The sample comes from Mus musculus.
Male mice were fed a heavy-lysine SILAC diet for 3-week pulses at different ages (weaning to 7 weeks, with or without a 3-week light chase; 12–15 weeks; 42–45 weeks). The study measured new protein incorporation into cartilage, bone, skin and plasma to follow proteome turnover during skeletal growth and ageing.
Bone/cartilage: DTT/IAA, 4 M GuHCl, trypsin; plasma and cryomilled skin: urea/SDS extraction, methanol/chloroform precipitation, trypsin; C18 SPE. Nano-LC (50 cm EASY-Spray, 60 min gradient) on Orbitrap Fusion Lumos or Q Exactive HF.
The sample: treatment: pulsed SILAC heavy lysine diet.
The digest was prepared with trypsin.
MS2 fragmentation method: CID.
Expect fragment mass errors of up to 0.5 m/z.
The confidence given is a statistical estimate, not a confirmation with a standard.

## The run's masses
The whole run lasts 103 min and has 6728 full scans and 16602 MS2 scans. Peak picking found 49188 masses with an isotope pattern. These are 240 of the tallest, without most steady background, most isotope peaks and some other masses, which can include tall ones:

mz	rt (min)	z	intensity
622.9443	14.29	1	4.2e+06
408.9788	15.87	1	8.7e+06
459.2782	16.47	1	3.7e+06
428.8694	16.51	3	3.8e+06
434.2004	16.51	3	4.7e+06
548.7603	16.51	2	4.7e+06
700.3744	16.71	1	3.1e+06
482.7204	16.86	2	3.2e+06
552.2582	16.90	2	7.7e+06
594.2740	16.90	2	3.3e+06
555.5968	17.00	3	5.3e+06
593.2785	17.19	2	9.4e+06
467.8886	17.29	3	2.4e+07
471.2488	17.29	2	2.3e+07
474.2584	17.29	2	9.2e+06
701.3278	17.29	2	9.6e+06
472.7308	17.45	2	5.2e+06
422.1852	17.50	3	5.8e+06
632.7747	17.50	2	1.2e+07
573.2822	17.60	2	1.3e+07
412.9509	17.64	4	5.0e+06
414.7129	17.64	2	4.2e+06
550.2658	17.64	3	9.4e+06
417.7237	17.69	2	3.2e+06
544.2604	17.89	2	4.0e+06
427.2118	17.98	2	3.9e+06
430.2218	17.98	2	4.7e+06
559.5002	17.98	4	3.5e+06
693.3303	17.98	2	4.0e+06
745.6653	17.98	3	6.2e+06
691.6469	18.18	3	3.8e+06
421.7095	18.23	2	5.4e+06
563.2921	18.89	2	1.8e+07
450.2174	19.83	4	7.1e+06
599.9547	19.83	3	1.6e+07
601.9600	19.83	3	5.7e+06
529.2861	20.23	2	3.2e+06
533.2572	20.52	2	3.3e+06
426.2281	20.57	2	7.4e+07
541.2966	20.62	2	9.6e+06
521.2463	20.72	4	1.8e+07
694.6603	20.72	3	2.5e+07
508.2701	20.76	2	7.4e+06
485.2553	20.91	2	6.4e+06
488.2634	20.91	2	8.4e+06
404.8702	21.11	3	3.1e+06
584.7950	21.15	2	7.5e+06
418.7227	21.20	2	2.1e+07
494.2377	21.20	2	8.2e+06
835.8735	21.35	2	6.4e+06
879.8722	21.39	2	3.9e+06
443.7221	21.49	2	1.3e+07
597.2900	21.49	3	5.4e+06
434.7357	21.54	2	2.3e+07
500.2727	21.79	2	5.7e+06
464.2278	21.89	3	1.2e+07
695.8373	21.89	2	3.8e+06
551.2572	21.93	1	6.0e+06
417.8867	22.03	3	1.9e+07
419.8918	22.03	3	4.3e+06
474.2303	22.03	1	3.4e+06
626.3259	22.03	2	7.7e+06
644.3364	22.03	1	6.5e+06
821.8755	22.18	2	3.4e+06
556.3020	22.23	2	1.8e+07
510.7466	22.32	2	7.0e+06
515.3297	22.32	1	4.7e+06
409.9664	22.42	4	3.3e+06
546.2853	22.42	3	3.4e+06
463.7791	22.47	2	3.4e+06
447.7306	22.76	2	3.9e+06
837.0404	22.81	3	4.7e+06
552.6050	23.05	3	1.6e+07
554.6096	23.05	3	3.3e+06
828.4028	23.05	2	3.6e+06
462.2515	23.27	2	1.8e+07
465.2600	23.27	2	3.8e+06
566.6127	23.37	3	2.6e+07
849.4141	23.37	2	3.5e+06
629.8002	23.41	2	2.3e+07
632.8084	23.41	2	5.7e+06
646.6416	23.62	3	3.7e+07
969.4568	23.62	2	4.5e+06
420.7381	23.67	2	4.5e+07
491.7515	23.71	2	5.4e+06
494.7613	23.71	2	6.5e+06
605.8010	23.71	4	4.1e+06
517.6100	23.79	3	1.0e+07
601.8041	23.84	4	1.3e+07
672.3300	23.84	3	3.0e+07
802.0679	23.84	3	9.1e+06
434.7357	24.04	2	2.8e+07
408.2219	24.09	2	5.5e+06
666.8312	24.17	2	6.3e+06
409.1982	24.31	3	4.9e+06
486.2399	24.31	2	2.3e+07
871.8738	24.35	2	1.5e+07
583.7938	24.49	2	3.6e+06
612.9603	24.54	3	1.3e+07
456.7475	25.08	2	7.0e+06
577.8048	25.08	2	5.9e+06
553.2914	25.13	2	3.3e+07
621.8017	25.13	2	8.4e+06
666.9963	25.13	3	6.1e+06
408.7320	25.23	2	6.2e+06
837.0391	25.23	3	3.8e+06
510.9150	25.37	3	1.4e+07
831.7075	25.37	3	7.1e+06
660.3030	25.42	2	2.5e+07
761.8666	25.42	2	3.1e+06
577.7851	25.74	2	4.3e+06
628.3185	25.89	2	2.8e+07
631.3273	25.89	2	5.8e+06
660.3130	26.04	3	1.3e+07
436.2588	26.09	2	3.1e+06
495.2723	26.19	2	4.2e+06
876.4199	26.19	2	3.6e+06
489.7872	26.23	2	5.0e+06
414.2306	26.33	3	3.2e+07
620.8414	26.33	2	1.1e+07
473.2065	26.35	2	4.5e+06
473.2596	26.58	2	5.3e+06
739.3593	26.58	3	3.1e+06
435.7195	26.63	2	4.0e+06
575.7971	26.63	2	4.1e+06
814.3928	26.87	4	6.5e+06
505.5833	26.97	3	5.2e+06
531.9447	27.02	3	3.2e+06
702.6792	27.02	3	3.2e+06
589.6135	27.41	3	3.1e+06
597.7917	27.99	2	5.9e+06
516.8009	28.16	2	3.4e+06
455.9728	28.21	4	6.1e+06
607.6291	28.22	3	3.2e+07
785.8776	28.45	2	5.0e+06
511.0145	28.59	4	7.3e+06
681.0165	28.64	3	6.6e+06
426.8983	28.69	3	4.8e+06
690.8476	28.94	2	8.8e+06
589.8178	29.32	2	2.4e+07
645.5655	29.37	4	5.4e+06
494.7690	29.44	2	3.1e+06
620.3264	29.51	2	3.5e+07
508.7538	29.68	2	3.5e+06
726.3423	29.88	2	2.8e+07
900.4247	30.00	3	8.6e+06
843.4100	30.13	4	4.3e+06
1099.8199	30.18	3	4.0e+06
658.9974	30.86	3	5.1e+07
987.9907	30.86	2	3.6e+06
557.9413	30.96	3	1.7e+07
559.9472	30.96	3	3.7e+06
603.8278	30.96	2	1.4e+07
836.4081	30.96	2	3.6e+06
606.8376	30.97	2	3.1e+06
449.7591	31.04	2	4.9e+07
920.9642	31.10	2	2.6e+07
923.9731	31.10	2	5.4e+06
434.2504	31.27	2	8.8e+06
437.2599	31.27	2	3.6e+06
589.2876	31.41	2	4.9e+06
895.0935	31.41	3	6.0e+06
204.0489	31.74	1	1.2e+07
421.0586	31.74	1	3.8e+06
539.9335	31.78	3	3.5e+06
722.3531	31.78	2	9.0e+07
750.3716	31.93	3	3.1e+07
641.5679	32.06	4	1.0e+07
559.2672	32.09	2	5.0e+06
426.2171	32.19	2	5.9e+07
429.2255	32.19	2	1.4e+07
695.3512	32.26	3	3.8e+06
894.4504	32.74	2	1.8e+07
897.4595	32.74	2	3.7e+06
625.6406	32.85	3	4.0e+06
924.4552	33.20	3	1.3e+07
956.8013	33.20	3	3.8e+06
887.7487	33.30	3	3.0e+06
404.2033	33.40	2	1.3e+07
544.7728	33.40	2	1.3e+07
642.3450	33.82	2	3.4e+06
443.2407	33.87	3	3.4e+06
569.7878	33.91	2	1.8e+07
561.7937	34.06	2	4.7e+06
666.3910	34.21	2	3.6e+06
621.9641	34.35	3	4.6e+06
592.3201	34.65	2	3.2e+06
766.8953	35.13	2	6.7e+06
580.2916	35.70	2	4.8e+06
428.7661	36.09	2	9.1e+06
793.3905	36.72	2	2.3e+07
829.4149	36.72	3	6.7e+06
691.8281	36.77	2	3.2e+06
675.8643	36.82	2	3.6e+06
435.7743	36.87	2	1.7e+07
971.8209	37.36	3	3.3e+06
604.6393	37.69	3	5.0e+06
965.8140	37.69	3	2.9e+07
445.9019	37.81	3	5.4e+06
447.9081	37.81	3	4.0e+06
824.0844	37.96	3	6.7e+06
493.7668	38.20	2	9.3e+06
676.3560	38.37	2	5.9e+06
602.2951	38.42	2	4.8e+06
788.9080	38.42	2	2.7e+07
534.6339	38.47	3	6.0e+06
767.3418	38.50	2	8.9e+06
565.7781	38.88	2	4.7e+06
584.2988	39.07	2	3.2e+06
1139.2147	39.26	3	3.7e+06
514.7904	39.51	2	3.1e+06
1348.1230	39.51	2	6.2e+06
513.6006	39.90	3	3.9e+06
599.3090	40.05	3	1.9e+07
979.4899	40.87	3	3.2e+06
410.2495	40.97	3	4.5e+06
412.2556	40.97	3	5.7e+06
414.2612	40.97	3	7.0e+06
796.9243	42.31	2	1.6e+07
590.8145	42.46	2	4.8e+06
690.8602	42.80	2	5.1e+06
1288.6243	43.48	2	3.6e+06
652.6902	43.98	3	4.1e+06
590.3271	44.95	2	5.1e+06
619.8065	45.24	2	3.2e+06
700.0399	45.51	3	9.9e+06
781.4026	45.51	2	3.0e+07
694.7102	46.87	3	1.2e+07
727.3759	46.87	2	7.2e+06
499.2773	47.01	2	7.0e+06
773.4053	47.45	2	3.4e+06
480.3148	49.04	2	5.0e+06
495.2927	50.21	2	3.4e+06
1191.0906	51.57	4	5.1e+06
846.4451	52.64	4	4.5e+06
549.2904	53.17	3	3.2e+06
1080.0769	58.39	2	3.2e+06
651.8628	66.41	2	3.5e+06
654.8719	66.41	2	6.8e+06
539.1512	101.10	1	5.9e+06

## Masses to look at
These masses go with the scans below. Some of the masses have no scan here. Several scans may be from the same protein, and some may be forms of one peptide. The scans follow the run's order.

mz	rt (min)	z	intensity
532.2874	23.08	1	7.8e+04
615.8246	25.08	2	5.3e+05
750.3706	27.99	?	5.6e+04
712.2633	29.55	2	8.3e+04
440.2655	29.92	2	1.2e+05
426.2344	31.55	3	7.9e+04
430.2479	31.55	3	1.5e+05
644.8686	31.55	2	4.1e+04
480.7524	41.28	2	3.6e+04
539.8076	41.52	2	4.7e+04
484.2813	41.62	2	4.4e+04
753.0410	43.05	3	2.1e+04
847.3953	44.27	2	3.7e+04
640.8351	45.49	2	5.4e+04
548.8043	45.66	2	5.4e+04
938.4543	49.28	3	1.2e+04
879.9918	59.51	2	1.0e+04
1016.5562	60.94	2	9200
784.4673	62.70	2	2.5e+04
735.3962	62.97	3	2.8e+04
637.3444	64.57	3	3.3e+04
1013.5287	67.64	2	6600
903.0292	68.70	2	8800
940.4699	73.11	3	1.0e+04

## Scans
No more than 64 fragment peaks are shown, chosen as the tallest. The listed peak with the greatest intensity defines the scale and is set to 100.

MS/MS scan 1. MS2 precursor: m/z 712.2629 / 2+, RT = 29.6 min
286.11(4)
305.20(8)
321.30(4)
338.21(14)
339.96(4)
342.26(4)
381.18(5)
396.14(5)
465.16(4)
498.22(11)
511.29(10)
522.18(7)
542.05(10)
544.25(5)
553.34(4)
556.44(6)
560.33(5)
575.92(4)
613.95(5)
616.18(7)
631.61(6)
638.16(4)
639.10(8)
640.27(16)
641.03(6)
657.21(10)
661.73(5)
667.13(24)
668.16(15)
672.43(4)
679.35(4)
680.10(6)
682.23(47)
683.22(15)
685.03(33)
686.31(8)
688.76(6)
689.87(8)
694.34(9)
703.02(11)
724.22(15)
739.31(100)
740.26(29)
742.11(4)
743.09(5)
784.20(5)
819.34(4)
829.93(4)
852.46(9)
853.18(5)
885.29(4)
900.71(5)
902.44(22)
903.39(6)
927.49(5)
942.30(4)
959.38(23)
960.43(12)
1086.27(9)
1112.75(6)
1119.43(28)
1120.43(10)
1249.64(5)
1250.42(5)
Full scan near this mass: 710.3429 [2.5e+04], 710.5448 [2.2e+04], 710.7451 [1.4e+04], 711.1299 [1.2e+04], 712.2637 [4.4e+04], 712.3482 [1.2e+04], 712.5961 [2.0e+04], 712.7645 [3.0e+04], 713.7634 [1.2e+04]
Possible sequences:
1. SGC[Carbamidomethyl]C[Carbamidomethyl]GYGPSC[Carbamidomethyl]YR - 99%
From: Keratin-associated protein 6-2 (Krtap6-2, O08884) (or a close relative)
Annotated peaks: y2 +YR at 338.21; y3 +C[Carbamidomethyl] at 498.22; y5 +PS at 682.23; y6 +G at 739.31; y7 +Y at 902.44; y8 +G at 959.38; y9 +C[Carbamidomethyl] at 1119.43; y9(2+) at 560.33; y10(2+) +C[Carbamidomethyl] at 640.27; b3 +SGC[Carbamidomethyl] at 305.20; b4 +C[Carbamidomethyl] at 465.16; b5 +G at 522.18; b6 +Y at 685.03; b7 +G at 742.11; b10 +PSC[Carbamidomethyl] at 1086.27; y7-17 at 885.29; y8-17 at 942.30; b6-18 at 667.13; b7-18 at 724.22; a6 at 657.21; parent-18(2+) at 703.02; y5 isotope at 683.22; y6 isotope at 740.26; y7 isotope at 903.39; y8 isotope at 960.43; y9 isotope at 1120.43

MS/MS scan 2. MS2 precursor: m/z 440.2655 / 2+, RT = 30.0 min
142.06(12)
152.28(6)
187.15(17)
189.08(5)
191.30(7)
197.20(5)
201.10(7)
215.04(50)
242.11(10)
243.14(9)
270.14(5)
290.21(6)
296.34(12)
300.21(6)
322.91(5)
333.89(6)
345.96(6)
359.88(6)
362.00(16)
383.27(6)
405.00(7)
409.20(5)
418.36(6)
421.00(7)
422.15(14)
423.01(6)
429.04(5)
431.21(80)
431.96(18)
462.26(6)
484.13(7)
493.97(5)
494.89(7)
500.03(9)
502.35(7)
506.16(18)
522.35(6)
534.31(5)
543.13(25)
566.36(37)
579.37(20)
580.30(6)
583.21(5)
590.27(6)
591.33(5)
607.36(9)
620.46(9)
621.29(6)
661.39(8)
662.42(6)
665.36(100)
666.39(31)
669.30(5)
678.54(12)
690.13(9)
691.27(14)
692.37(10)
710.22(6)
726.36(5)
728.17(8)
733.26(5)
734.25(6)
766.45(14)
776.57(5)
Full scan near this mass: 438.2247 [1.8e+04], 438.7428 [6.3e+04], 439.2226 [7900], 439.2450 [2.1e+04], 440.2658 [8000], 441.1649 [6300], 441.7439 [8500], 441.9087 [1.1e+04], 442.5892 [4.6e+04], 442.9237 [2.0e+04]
Possible sequences:
1. LTVNEAVK[Label:13C(6)] - 95%
From: Plectin (Plec, Q9QXS1)
Annotated peaks: y5 at 566.36; y6 +V at 665.36; y7 +T at 766.45; b2 +LT at 215.04; b2-18 at 197.20; b3-18 at 296.34; a2 at 187.15; parent-18(2+) at 431.21; y6 isotope at 666.39

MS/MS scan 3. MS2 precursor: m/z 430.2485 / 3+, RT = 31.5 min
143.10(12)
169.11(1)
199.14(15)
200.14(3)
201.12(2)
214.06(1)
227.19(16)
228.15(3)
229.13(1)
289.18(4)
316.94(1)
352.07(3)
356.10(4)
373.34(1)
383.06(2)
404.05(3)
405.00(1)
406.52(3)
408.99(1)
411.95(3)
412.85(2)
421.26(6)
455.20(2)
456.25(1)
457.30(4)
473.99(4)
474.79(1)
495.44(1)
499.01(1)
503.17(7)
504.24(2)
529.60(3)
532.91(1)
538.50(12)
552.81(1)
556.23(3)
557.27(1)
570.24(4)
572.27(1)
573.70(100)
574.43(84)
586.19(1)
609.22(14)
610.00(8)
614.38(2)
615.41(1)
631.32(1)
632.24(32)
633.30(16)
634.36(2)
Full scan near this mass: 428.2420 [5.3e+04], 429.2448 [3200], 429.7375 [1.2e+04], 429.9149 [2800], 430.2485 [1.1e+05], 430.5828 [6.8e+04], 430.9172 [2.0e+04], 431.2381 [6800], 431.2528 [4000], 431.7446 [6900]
Possible sequences:
1. AAAENEFVGLK[Label:13C(6)]K[Label:13C(6)] - 99%
From: Keratin, type II cytoskeletal 75 (Krt75, Q8BGZ7) (or a close relative)
Annotated peaks: y5 at 556.23; y8(2+) +NEF at 473.99; y9(2+) +E at 538.50; y10(2+) +A at 573.70; y11(2+) +A at 609.22; b2 +AA at 143.10

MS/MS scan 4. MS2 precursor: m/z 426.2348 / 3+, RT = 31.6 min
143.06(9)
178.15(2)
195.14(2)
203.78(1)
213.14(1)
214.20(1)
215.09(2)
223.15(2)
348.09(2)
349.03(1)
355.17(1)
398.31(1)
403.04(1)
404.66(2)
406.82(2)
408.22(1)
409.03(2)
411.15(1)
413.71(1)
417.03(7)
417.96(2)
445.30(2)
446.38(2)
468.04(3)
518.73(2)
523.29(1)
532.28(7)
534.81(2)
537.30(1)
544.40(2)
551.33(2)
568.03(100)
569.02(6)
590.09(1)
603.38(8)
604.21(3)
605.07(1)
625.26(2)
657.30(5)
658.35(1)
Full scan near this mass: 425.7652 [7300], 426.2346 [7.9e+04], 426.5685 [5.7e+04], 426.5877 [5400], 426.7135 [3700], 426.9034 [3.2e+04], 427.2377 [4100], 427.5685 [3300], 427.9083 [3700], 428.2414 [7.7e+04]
Relative to scan 3, this peptide measures about 12.04 Da lighter. Shared peaks include scan 3's b2. Shifted by that mass, divided by the ion's charge: scan 3's y5 to 544.40, y8(2+) to 468.04, y9(2+) to 532.28, y10(2+) to 568.03, y11(2+) to 603.38.
Possible sequences:
1. AAAENEFVGLKK - 99%
From: Keratin, type II cytoskeletal 75 (Krt75, Q8BGZ7) (or a close relative)
Annotated peaks: y4(2+) at 223.15; y5 +V at 544.40; y8(2+) +NEF at 468.04; y9(2+) +E at 532.28; y10(2+) +A at 568.03; y11(2+) +A at 603.38; b2 +AA at 143.06; b8(2+) at 417.03

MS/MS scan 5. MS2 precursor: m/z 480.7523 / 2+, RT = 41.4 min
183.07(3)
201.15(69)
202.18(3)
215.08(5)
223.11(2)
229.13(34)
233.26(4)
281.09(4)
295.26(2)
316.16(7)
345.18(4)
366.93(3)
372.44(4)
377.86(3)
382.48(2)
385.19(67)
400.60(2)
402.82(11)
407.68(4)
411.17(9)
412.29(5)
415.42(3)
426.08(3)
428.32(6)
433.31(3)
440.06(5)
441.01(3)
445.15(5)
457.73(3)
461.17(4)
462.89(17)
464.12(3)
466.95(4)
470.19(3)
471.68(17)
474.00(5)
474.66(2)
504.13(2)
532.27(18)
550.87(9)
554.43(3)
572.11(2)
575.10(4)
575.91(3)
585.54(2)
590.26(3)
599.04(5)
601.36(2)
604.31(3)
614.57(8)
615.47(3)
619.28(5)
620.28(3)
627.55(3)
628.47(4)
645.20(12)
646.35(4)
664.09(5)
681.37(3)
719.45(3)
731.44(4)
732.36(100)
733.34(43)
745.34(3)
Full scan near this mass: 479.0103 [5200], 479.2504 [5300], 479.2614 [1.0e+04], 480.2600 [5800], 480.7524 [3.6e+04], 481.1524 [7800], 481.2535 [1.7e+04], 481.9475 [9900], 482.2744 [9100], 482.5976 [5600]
Possible sequences:
1. DISLSEYK[Label:13C(6)] - 95%
From: Peroxiredoxin-1 (Prdx1, P35700)
Annotated peaks: y3 +EYK[Label:13C(6)] at 445.15; y4 +S at 532.27; y6 +SL at 732.36; b2 +DI at 229.13; b4-18 at 411.17; a2 at 201.15; b6 or y5 at 645.20; parent-18(2+) at 471.68; y6 isotope at 733.34

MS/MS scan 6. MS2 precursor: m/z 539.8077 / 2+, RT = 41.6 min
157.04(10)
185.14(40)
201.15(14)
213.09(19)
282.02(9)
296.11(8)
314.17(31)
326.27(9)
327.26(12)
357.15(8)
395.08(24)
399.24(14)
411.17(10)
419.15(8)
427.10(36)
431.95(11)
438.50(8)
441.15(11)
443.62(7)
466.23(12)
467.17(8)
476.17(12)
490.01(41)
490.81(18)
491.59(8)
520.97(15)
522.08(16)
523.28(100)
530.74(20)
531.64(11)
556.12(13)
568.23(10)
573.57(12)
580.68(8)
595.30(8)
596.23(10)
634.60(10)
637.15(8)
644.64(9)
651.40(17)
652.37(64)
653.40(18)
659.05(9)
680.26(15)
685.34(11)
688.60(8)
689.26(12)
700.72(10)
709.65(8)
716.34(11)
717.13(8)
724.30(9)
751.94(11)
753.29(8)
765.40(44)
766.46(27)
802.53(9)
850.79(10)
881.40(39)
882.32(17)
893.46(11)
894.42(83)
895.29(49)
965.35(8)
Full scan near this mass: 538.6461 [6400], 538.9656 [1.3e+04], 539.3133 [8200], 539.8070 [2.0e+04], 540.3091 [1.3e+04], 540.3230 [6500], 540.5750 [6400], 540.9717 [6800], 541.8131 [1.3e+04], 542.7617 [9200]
Possible sequences:
1. LAEVEAALEK[Label:13C(6)] - 99%
From: Plectin (Plec, Q9QXS1)
Annotated peaks: y2 +EK[Label:13C(6)] at 282.02; y4 +AL at 466.23; y7 +VEA at 765.40; y8 +E at 894.42; y9 +A at 965.35; b2 +LA at 185.14; b3 +E at 314.17; b3-18 at 296.11; b6-18 at 595.30; a2 at 157.04; y3 or b4-18 at 395.08; parent-18(2+) at 530.74; y7 isotope at 766.46; y8 isotope at 895.29

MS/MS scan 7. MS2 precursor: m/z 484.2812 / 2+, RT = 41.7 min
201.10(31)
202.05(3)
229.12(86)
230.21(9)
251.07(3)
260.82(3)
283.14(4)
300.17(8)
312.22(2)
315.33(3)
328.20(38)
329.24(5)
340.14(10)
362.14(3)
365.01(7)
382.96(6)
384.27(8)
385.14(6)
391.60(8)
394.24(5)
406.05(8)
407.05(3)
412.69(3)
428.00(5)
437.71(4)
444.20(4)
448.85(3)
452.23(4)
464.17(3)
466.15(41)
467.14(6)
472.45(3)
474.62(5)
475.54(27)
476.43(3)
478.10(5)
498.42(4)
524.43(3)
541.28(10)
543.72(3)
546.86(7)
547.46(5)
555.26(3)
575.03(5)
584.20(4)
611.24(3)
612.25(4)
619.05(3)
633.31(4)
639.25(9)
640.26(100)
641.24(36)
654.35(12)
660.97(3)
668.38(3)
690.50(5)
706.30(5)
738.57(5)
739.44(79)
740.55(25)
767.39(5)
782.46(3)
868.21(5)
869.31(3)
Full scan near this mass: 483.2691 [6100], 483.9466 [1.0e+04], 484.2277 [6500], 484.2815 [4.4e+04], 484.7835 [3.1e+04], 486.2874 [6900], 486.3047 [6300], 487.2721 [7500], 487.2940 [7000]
Possible sequences:
1. VEVPVGSFK[Label:13C(6)] - 99%
From: Plectin (Plec, Q9QXS1)
Annotated peaks: y4 at 444.20; y6 +PV at 640.26; y7 +V at 739.44; b2 +VE at 229.12; b3 +V at 328.20; b5 +PV at 524.43; b7 +GS at 668.38; y2-17 at 283.14; a2 at 201.10; y2 or a3 at 300.17; parent-18(2+) at 475.54; y6 isotope at 641.24; y7 isotope at 740.55

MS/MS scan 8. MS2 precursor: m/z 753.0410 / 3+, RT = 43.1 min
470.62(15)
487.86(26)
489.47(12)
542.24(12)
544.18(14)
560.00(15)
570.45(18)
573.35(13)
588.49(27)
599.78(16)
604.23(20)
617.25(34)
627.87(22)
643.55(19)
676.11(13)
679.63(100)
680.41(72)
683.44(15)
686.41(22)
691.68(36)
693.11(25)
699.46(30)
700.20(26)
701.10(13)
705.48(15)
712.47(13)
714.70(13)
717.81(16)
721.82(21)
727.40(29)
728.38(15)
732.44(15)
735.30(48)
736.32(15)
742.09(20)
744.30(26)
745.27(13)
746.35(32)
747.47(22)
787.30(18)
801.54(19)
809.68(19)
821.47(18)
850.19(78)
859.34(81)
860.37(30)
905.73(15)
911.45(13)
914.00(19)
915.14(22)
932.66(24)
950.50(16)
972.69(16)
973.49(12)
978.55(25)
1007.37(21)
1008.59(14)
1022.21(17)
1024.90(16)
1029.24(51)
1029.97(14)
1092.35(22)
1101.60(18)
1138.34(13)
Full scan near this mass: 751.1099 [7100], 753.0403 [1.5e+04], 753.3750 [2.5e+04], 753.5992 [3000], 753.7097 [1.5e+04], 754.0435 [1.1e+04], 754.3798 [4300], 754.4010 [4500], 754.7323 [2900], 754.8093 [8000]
Possible sequences:
1. AETEQGEQQRQLLEEELAR - 99%
From: Plectin (Plec, Q9QXS1)
Annotated peaks: y5 at 617.25; y6 +E at 746.35; y7 +L at 859.34; y11(2+) at 693.11; y14(2+) +GEQ at 850.19; y15(2+) +Q at 914.00; y16(2+) +E at 978.55; y17(2+) +T at 1029.24; b11(2+) at 643.55; y7 isotope at 860.37

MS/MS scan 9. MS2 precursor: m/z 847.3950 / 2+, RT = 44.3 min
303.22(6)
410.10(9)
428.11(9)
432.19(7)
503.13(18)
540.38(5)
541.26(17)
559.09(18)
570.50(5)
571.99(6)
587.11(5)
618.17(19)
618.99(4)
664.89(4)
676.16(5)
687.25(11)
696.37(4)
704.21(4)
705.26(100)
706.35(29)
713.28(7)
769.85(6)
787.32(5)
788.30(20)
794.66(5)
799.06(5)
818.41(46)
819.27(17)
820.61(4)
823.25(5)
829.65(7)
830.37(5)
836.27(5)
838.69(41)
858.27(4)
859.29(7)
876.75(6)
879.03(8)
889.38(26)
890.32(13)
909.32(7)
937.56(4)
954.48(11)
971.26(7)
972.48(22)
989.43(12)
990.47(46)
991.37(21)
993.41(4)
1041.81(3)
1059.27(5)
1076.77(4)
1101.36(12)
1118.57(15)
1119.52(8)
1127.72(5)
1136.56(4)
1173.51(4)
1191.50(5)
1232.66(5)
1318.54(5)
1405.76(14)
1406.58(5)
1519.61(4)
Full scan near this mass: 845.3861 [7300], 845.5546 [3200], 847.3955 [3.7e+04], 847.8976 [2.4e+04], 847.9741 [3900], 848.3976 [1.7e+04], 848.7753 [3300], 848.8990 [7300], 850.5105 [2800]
Possible sequences:
1. QC[Carbamidomethyl]SSLQTAISDAEQR - 99%
From: Keratin, type II cytoskeletal 75 (Krt75, Q8BGZ7) (or a close relative)
Annotated peaks: y2 +QR at 303.22; y3 +E at 432.19; y4 +A at 503.13; y5 +D at 618.17; y6 +S at 705.26; y7 +I at 818.41; y7(2+) at 410.10; y8 +A at 889.38; y9 +T at 990.47; y10 +Q at 1118.57; y12 +SL at 1318.54; y13 +S at 1405.76; b6 at 704.21; b9 +TAI at 989.43; b11 +SD at 1191.50; b14 +AEQ at 1519.61; y10-17 at 1101.36; b5-17 at 559.09; b7-18 at 787.32; b7-17 at 788.30; b8-18 at 858.27; b8-17 at 859.29; b11-18 at 1173.51; a6 at 676.16; b6-17 or y6-18 at 687.25; b9-17 or y9-18 at 972.48; parent-18(2+) at 838.69; y5 isotope at 618.99; y6 isotope at 706.35; y7 isotope at 819.27; y8 isotope at 890.32; y9 isotope at 991.37; y10 isotope at 1119.52; y13 isotope at 1406.58

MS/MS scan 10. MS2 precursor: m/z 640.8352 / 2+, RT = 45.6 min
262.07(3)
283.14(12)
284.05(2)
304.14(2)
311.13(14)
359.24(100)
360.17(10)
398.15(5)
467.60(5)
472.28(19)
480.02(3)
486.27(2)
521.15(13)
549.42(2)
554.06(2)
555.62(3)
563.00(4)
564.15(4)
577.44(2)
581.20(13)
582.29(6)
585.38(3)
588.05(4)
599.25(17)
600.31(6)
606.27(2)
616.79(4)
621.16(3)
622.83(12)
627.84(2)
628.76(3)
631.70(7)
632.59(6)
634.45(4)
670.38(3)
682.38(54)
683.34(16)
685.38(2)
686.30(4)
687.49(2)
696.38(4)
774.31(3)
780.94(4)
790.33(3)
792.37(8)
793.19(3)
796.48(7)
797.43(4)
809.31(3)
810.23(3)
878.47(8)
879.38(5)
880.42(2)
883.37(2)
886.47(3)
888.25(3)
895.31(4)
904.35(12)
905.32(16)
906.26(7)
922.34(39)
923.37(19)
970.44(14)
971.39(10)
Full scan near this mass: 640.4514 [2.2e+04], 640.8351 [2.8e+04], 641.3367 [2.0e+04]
Possible sequences:
1. YFSSNPIIPSR - 99%
From: Corneodesmosin (Cdsn, Q7TPC1)
Annotated peaks: y2 +SR at 262.07; y3 +P at 359.24; y4 +I at 472.28; y5 +I at 585.38; y6 +P at 682.38; y7 +N at 796.48; y9 +SS at 970.44; b2 +YF at 311.13; b3 +S at 398.15; b5 +SN at 599.25; b6 +P at 696.38; b7 +I at 809.31; b8 +I at 922.34; b5-18 at 581.20; b7-17 at 792.37; b8-18 at 904.35; a2 at 283.14; y3 isotope at 360.17; b5 isotope at 600.31; y6 isotope at 683.34; b7-17 isotope at 793.19; y7 isotope at 797.43; b8 isotope at 923.37; y9 isotope at 971.39

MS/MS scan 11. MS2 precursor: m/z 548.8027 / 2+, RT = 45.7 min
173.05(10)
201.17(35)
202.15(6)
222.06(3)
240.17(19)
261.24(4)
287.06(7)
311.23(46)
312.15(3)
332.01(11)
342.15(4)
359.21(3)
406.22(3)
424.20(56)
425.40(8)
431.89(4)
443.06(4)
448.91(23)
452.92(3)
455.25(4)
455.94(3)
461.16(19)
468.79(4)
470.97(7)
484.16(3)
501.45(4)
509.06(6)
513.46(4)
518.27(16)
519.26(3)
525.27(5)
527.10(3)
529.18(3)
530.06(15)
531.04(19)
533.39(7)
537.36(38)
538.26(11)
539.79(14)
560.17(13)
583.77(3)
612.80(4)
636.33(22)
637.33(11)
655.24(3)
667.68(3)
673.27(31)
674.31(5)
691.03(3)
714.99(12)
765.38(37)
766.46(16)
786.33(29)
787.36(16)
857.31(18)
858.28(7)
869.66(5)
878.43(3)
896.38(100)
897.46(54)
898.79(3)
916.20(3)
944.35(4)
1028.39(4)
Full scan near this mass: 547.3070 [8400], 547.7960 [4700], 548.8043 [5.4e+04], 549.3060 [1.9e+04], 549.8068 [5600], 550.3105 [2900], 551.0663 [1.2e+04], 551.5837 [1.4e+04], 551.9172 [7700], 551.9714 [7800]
Possible sequences:
1. AEMEVLLASK[Label:13C(6)] - 99%
From: Plectin (Plec, Q9QXS1)
Annotated peaks: y2 +SK[Label:13C(6)] at 240.17; y3 +A at 311.23; y4 +L at 424.20; y5 +L at 537.36; y6 +V at 636.33; y7 +E at 765.38; y8 +M at 896.38; y8(2+) at 448.91; b2 +AE at 201.17; b3 +M at 332.01; b4 +E at 461.16; b5 +V at 560.17; b6 +L at 673.27; b7 +L at 786.33; b8 +A at 857.31; b9 +S at 944.35; y2-18 at 222.06; y4-18 at 406.22; y8-18 at 878.43; b4-18 at 443.06; b6-18 at 655.24; a2 at 173.05; parent-18(2+) at 539.79; y5 isotope at 538.26; y6 isotope at 637.33; b6 isotope at 674.31; y7 isotope at 766.46; b7 isotope at 787.36; b8 isotope at 858.28; y8 isotope at 897.46

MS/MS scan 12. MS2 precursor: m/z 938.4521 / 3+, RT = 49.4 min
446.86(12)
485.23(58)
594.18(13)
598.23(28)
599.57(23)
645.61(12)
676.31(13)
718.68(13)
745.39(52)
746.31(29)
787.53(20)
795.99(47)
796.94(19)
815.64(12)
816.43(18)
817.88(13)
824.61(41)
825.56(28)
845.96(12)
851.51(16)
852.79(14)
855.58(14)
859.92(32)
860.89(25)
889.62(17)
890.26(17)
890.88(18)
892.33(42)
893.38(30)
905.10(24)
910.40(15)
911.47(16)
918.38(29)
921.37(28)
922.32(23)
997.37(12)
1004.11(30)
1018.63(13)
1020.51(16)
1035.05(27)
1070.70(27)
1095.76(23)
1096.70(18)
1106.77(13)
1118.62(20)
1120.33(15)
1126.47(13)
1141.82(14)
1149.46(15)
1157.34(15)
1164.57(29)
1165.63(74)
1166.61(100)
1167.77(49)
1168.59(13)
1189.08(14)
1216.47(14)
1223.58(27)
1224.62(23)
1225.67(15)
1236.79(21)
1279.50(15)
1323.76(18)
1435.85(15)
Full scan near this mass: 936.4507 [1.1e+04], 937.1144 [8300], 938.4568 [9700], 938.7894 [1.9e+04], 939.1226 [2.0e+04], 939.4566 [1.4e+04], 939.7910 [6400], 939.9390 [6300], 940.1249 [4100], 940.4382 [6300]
Possible sequences:
1. HTGP[Oxidation]GILSMANAGPNTNGSQFFIC[Carbamidomethyl]TAK[Label:13C(6)] - 50%
2. HTGPGILSM[Oxidation]ANAGPNTNGSQFFIC[Carbamidomethyl]TAK[Label:13C(6)] - 35%
The site of the modification is ambiguous.
From: Peptidyl-prolyl cis-trans isomerase A (Ppia, P17742)
Annotated peaks (first sequence): y4 at 485.23; y5 +I at 598.23; y6 +F at 745.39; y7 +F at 892.33; y8 +Q at 1020.51; y10 +GS at 1164.57; y14(2+) at 795.99; y15(2+) +G at 824.61; y16(2+) +A at 859.92; b9 at 910.40; b12 +ANA at 1166.61; b13 +G at 1223.58; b21(2+) at 1035.05; y7(2+) or b9-18(2+) at 446.86; y6 isotope at 746.31; y7 isotope at 893.38; b12 isotope at 1167.77; b13 isotope at 1224.62

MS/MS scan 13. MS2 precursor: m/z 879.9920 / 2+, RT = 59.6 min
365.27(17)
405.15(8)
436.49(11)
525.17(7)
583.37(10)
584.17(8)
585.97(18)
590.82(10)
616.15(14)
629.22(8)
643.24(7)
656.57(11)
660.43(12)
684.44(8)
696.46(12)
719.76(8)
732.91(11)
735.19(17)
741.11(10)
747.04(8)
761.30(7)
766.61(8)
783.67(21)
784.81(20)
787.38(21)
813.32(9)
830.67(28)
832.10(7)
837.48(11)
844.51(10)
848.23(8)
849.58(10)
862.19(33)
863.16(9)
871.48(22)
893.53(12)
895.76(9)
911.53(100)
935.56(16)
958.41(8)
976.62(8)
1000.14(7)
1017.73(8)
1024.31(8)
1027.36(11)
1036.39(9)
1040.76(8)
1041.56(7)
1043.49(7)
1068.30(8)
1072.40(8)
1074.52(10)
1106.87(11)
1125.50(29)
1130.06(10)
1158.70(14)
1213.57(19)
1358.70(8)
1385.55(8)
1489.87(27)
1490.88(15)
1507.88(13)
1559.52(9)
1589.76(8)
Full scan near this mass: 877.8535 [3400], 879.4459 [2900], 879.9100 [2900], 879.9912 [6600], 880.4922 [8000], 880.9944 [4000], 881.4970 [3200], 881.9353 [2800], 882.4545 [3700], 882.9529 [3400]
Possible sequences:
1. AVVYSNTIQSIM[Oxidation]AIVK[Label:13C(6)] - 99%
From: Guanine nucleotide-binding protein G(i) subunit alpha-2 (Gnai2, P08752)
Annotated peaks: y3 +IVK[Label:13C(6)] at 365.27; y4 +A at 436.49; y5 +M[Oxidation] at 583.37; y6 +I at 696.46; y7 +S at 783.67; y8 +Q at 911.53; y10 +TI at 1125.50; y13 +YSN at 1489.87; y15(2+) +VV at 844.51; b7 at 735.19; b8 +I at 848.23; b9 +Q at 976.62; b14 at 1507.88; y7-17 at 766.61; y8-18 at 893.53; b6-18 at 616.15; b9-18 at 958.41; b11-18 at 1158.70; b15-17 at 1589.76; a4 at 405.15; y13 isotope at 1490.88

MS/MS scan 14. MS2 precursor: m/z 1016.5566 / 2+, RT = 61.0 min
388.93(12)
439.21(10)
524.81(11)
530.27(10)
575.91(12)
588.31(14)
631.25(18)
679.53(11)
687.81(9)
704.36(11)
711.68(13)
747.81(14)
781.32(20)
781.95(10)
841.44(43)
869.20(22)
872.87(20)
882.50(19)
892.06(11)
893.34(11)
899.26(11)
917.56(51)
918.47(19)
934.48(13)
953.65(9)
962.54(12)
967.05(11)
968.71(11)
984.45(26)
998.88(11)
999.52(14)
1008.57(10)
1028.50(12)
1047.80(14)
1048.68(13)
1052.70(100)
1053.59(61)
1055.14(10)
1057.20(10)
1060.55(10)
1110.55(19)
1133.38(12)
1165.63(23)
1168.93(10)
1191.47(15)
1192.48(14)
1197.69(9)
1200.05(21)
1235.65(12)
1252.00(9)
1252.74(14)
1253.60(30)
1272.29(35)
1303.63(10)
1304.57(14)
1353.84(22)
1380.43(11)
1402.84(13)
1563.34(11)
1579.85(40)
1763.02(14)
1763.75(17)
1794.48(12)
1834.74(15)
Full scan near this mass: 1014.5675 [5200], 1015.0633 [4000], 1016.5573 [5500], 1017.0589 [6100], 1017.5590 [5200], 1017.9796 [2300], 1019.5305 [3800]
Possible sequences:
1. TPAPSPQTSLPNPITYLTK[Label:13C(6)] - 99%
From: NADH dehydrogenase [ubiquinone] 1 beta subcomplex subunit 10 (Ndufb10, Q9DCS9)
Annotated peaks: y4 at 530.27; y5 +T at 631.25; y7 +PI at 841.44; y9 +PN at 1052.70; y10 +L at 1165.63; y11 +S at 1252.74; y12 +T at 1353.84; y16 at 1763.02; y17(2+) +A at 917.56; b12 at 1191.47; y11-17 at 1235.65; b10-18 at 962.54; b11-17 at 1060.55; y9 isotope at 1053.59

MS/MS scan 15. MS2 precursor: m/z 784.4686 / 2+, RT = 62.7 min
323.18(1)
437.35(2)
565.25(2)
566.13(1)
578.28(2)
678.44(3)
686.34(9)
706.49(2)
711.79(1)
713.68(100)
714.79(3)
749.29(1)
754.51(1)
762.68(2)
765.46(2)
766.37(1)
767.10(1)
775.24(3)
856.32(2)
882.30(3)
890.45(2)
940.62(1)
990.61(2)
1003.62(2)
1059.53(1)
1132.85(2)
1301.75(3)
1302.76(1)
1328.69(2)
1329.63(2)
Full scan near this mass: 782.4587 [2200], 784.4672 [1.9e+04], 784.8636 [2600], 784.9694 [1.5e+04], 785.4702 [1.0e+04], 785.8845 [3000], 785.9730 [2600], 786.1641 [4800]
Possible sequences:
1. AAPPQLQALLQAVNK[Label:13C(6)] - 99%
From: Peroxisomal membrane protein 4 (Pxmp4, Q9JJW0)
Annotated peaks: y6 at 678.44; y13(2+) at 713.68; b6 at 578.28; b10 at 1003.62; b13 +QAV at 1301.75; parent-18(2+) at 775.24; b13 isotope at 1302.76

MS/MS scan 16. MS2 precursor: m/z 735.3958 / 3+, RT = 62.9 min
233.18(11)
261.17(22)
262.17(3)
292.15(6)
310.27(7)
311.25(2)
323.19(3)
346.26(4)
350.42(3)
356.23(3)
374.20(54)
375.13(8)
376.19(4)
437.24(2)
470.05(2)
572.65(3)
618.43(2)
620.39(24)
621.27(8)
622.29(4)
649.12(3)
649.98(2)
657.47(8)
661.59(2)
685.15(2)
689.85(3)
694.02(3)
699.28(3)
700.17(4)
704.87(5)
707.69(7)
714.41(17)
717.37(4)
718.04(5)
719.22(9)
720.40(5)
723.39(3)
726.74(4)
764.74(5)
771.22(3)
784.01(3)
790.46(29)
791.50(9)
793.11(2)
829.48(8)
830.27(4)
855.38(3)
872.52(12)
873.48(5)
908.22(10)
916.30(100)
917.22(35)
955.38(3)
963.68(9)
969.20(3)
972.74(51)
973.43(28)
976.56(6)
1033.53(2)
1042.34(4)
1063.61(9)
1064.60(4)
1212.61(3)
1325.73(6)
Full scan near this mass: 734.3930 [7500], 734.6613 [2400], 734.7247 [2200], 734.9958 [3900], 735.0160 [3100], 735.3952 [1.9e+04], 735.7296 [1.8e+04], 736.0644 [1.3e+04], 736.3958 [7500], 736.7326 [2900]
Possible sequences:
1. M[Oxidation]LISSEDVLHSWAVPSLGLK[Label:13C(6)] - 99%
From: Cytochrome c oxidase subunit 2 (Mtco2, P00405)
Annotated peaks: y3 +GLK[Label:13C(6)] at 323.19; y6 +PSL at 620.39; y8 +AV at 790.46; y9 +W at 976.56; y10 +S at 1063.61; y12(2+) +LH at 657.47; y16(2+) at 872.52; y17(2+) +S at 916.30; y18(2+) +I at 972.74; b2 +M[Oxidation]L at 261.17; b3 +I at 374.20; b14(2+) at 793.11; y18-18(2+) at 963.68; b3-18 at 356.23; a2 at 233.18; a3 at 346.26; b3 isotope at 375.13; y6 isotope at 621.27; y8 isotope at 791.50; y10 isotope at 1064.60

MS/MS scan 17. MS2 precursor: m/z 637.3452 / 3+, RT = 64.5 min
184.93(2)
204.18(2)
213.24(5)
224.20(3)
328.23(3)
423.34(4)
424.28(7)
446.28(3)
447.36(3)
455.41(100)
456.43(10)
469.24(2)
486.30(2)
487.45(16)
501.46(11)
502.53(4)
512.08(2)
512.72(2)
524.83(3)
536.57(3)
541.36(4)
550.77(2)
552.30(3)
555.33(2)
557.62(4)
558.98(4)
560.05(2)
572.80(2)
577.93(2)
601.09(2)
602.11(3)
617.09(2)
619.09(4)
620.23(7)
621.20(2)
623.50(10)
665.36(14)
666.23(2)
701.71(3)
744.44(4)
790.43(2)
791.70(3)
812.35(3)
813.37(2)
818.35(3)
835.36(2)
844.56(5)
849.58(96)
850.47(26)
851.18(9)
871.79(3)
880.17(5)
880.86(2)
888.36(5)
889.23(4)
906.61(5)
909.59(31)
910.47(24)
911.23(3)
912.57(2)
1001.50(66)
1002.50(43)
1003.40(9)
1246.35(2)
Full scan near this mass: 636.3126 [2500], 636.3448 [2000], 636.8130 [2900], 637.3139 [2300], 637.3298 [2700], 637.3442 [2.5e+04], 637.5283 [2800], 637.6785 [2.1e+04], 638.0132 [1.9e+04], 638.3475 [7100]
Possible sequences:
1. VLDFEHFLPM[Oxidation]LQTVAK[Label:13C(6)] - 85%
2. VLDFEHFLP[Oxidation]MLQTVAK[Label:13C(6)] - 15%
The site of the modification is ambiguous.
From: Myosin light polypeptide 6 (Myl6, Q60605)
Annotated peaks (first sequence): y2 +AK[Label:13C(6)] at 224.20; y4 +TV at 424.28; y5 +Q at 552.30; y6 +L at 665.36; y7 +M[Oxidation] at 812.35; y8 +P at 909.59; y8(2+) at 455.41; y14(2+) at 849.58; b2 +VL at 213.24; b3 +D at 328.23; b7 at 888.36; b8 +L at 1001.50; b8(2+) at 501.46; b10(2+) +PM[Oxidation] at 623.50; y6 isotope at 666.23; b8 isotope at 1002.50

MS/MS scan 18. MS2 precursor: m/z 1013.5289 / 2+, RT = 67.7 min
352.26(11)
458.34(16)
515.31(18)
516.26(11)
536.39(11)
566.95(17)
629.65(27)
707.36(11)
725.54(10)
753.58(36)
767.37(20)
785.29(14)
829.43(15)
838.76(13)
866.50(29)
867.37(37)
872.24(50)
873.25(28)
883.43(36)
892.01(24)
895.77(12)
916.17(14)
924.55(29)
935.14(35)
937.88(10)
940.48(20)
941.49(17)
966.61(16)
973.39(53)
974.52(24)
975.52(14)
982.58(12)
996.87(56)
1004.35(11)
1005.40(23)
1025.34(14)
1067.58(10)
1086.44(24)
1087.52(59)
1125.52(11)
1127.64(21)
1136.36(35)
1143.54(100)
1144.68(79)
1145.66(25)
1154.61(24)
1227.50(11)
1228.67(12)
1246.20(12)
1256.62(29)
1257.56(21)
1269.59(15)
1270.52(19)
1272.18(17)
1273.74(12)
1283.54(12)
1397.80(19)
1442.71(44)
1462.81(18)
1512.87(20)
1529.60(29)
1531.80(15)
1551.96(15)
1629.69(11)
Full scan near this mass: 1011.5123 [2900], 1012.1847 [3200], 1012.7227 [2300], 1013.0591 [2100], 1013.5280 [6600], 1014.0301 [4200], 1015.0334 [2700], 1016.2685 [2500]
Possible sequences:
1. LANVVSWIGLTDQNGPWR - 99%
From: C-type lectin domain family 10 member A (Clec10a, P49300)
Annotated peaks: y3 +PWR at 458.34; y4 +G at 515.31; y7 +DQN at 872.24; y8 +T at 973.39; y9 +L at 1086.44; y10 +G at 1143.54; y11 +I at 1256.62; y12 +W at 1442.71; y13 +S at 1529.60; b8 at 883.43; b9 +G at 940.48; b11 +LT at 1154.61; b12 +D at 1269.59; b13 +Q at 1397.80; y10-18 at 1125.52; b8-17 at 866.50; parent-18(2+) at 1004.35; y7 isotope at 873.25; y8 isotope at 974.52; y10 isotope at 1144.68; y11 isotope at 1257.56

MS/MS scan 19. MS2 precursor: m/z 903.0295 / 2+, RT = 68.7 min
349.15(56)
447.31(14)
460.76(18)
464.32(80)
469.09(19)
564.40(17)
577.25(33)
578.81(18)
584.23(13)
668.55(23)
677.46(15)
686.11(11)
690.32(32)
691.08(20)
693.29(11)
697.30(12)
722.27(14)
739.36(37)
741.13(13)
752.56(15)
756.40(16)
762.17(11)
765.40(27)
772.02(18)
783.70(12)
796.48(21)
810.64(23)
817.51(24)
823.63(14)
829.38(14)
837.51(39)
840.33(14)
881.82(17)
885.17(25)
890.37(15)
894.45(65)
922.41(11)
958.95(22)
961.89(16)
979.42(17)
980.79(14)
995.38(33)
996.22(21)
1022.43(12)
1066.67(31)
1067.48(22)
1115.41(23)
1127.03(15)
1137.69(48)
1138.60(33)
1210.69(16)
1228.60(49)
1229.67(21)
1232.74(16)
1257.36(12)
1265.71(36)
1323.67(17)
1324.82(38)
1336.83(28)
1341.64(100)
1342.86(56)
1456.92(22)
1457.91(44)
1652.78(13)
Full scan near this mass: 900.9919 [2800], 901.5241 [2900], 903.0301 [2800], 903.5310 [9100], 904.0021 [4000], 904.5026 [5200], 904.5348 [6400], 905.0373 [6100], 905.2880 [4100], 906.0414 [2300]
Possible sequences:
1. LLLEAQAATGFLLDPVK[Label:13C(6)] - 99%
From: Plectin (Plec, Q9QXS1)
Annotated peaks: y3 +PVK[Label:13C(6)] at 349.15; y4 +D at 464.32; y5 +L at 577.25; y6 +L at 690.32; y7 +F at 837.51; y8 +G at 894.45; y9 +T at 995.38; y10 +A at 1066.67; y11 +A at 1137.69; y12 +Q at 1265.71; y13 +A at 1336.83; b4 at 469.09; b7 +AQA at 739.36; b11 at 1115.41; b12 +L at 1228.60; b13 +L at 1341.64; b14 +D at 1456.92; b16 +PV at 1652.78; b7-17 at 722.27; b12-18 at 1210.69; b13-18 at 1323.67; y9 isotope at 996.22; y10 isotope at 1067.48; y11 isotope at 1138.60; b12 isotope at 1229.67

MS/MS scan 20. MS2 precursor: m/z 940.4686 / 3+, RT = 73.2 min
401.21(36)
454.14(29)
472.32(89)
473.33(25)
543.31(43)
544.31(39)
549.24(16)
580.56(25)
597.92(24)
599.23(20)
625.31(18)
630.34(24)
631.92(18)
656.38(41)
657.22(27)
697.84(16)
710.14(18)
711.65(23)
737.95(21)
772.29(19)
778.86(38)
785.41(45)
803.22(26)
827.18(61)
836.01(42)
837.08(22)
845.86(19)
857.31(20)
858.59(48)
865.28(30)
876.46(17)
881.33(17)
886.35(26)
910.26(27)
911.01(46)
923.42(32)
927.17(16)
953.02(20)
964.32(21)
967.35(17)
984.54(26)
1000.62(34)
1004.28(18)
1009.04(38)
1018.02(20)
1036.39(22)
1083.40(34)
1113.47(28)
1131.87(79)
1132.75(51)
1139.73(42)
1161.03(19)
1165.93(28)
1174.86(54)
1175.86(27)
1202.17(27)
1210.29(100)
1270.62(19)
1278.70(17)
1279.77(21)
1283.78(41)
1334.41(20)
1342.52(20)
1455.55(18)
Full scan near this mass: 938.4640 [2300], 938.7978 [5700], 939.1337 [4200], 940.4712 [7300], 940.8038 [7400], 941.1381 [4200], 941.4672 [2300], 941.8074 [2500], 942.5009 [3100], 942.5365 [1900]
Possible sequences:
1. DGNNTQLSK[Label:13C(6)]TEFLSFMNTELAAFTK[Label:13C(6)] - 99%
From: Protein S100-A11 (S100a11, P50543)
Annotated peaks: y3 +FTK[Label:13C(6)] at 401.21; y4 +A at 472.32; y5 +A at 543.31; y6 +L at 656.38; y7 +E at 785.41; y9 +NT at 1000.62; y11 +FM at 1278.70; b6 at 630.34; b11(2+) at 597.92; b17(2+) at 967.35; b18(2+) +T at 1018.02; b21(2+) +ELA at 1174.86; b23(2+) +AF at 1283.78; b24(2+) +T at 1334.41; b15-18(2+) at 836.01; b18-18(2+) at 1009.04; y21(2+) or b22(2+) at 1210.29; y4 isotope at 473.33

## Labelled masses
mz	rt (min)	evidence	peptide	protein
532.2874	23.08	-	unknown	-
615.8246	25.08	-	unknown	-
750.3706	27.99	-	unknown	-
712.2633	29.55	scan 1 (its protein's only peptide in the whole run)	SGC[Carbamidomethyl]C[Carbamidomethyl]GYGPSC[Carbamidomethyl]YR	Krtap6-2 (or a close relative) (rests on one peptide)
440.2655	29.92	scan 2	LTVNEAVK[Label:13C(6)]	Plec
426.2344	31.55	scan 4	AAAENEFVGLKK	Krt75 (or a close relative)
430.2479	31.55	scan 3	AAAENEFVGLK[Label:13C(6)]K[Label:13C(6)]	Krt75 (or a close relative)
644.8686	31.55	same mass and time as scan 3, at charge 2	AAAENEFVGLK[Label:13C(6)]K[Label:13C(6)]	Krt75 (or a close relative)
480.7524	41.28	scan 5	DISLSEYK[Label:13C(6)]	Prdx1
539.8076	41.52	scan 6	LAEVEAALEK[Label:13C(6)]	Plec
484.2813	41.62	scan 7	VEVPVGSFK[Label:13C(6)]	Plec
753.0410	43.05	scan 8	AETEQGEQQRQLLEEELAR	Plec
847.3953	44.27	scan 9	QC[Carbamidomethyl]SSLQTAISDAEQR	Krt75 (or a close relative)
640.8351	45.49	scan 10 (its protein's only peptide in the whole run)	YFSSNPIIPSR	Cdsn (rests on one peptide)
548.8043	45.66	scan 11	AEMEVLLASK[Label:13C(6)]	Plec
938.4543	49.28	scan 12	HTGP[Oxidation]GILSMANAGPNTNGSQFFIC[Carbamidomethyl]TAK[Label:13C(6)] (site uncertain)	Ppia
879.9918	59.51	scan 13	AVVYSNTIQSIM[Oxidation]AIVK[Label:13C(6)]	Gnai2
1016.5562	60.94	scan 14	TPAPSPQTSLPNPITYLTK[Label:13C(6)]	Ndufb10
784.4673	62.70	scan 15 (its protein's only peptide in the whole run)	AAPPQLQALLQAVNK[Label:13C(6)]	Pxmp4 (rests on one peptide)
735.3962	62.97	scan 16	M[Oxidation]LISSEDVLHSWAVPSLGLK[Label:13C(6)]	Mtco2
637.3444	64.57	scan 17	VLDFEHFLPM[Oxidation]LQTVAK[Label:13C(6)] (site uncertain)	Myl6
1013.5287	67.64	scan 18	LANVVSWIGLTDQNGPWR	Clec10a
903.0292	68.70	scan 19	LLLEAQAATGFLLDPVK[Label:13C(6)]	Plec
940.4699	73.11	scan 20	DGNNTQLSK[Label:13C(6)]TEFLSFMNTELAAFTK[Label:13C(6)]	S100a11

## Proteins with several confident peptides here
- Scans 2, 6, 7, 8, 11 and 19: 6 peptides of Plectin (Plec, Q9QXS1). These scans cover residues 1507-1516, 1865-1883, 1907-1916, 2892-2899, 3383-3391 and 3866-3882 of its 4691 residues.
- Scans 3, 4 and 9: 2 peptides of Keratin, type II cytoskeletal 75 (Krt75, Q8BGZ7). These scans cover residues 248-259 and 388-402 of its 551 residues.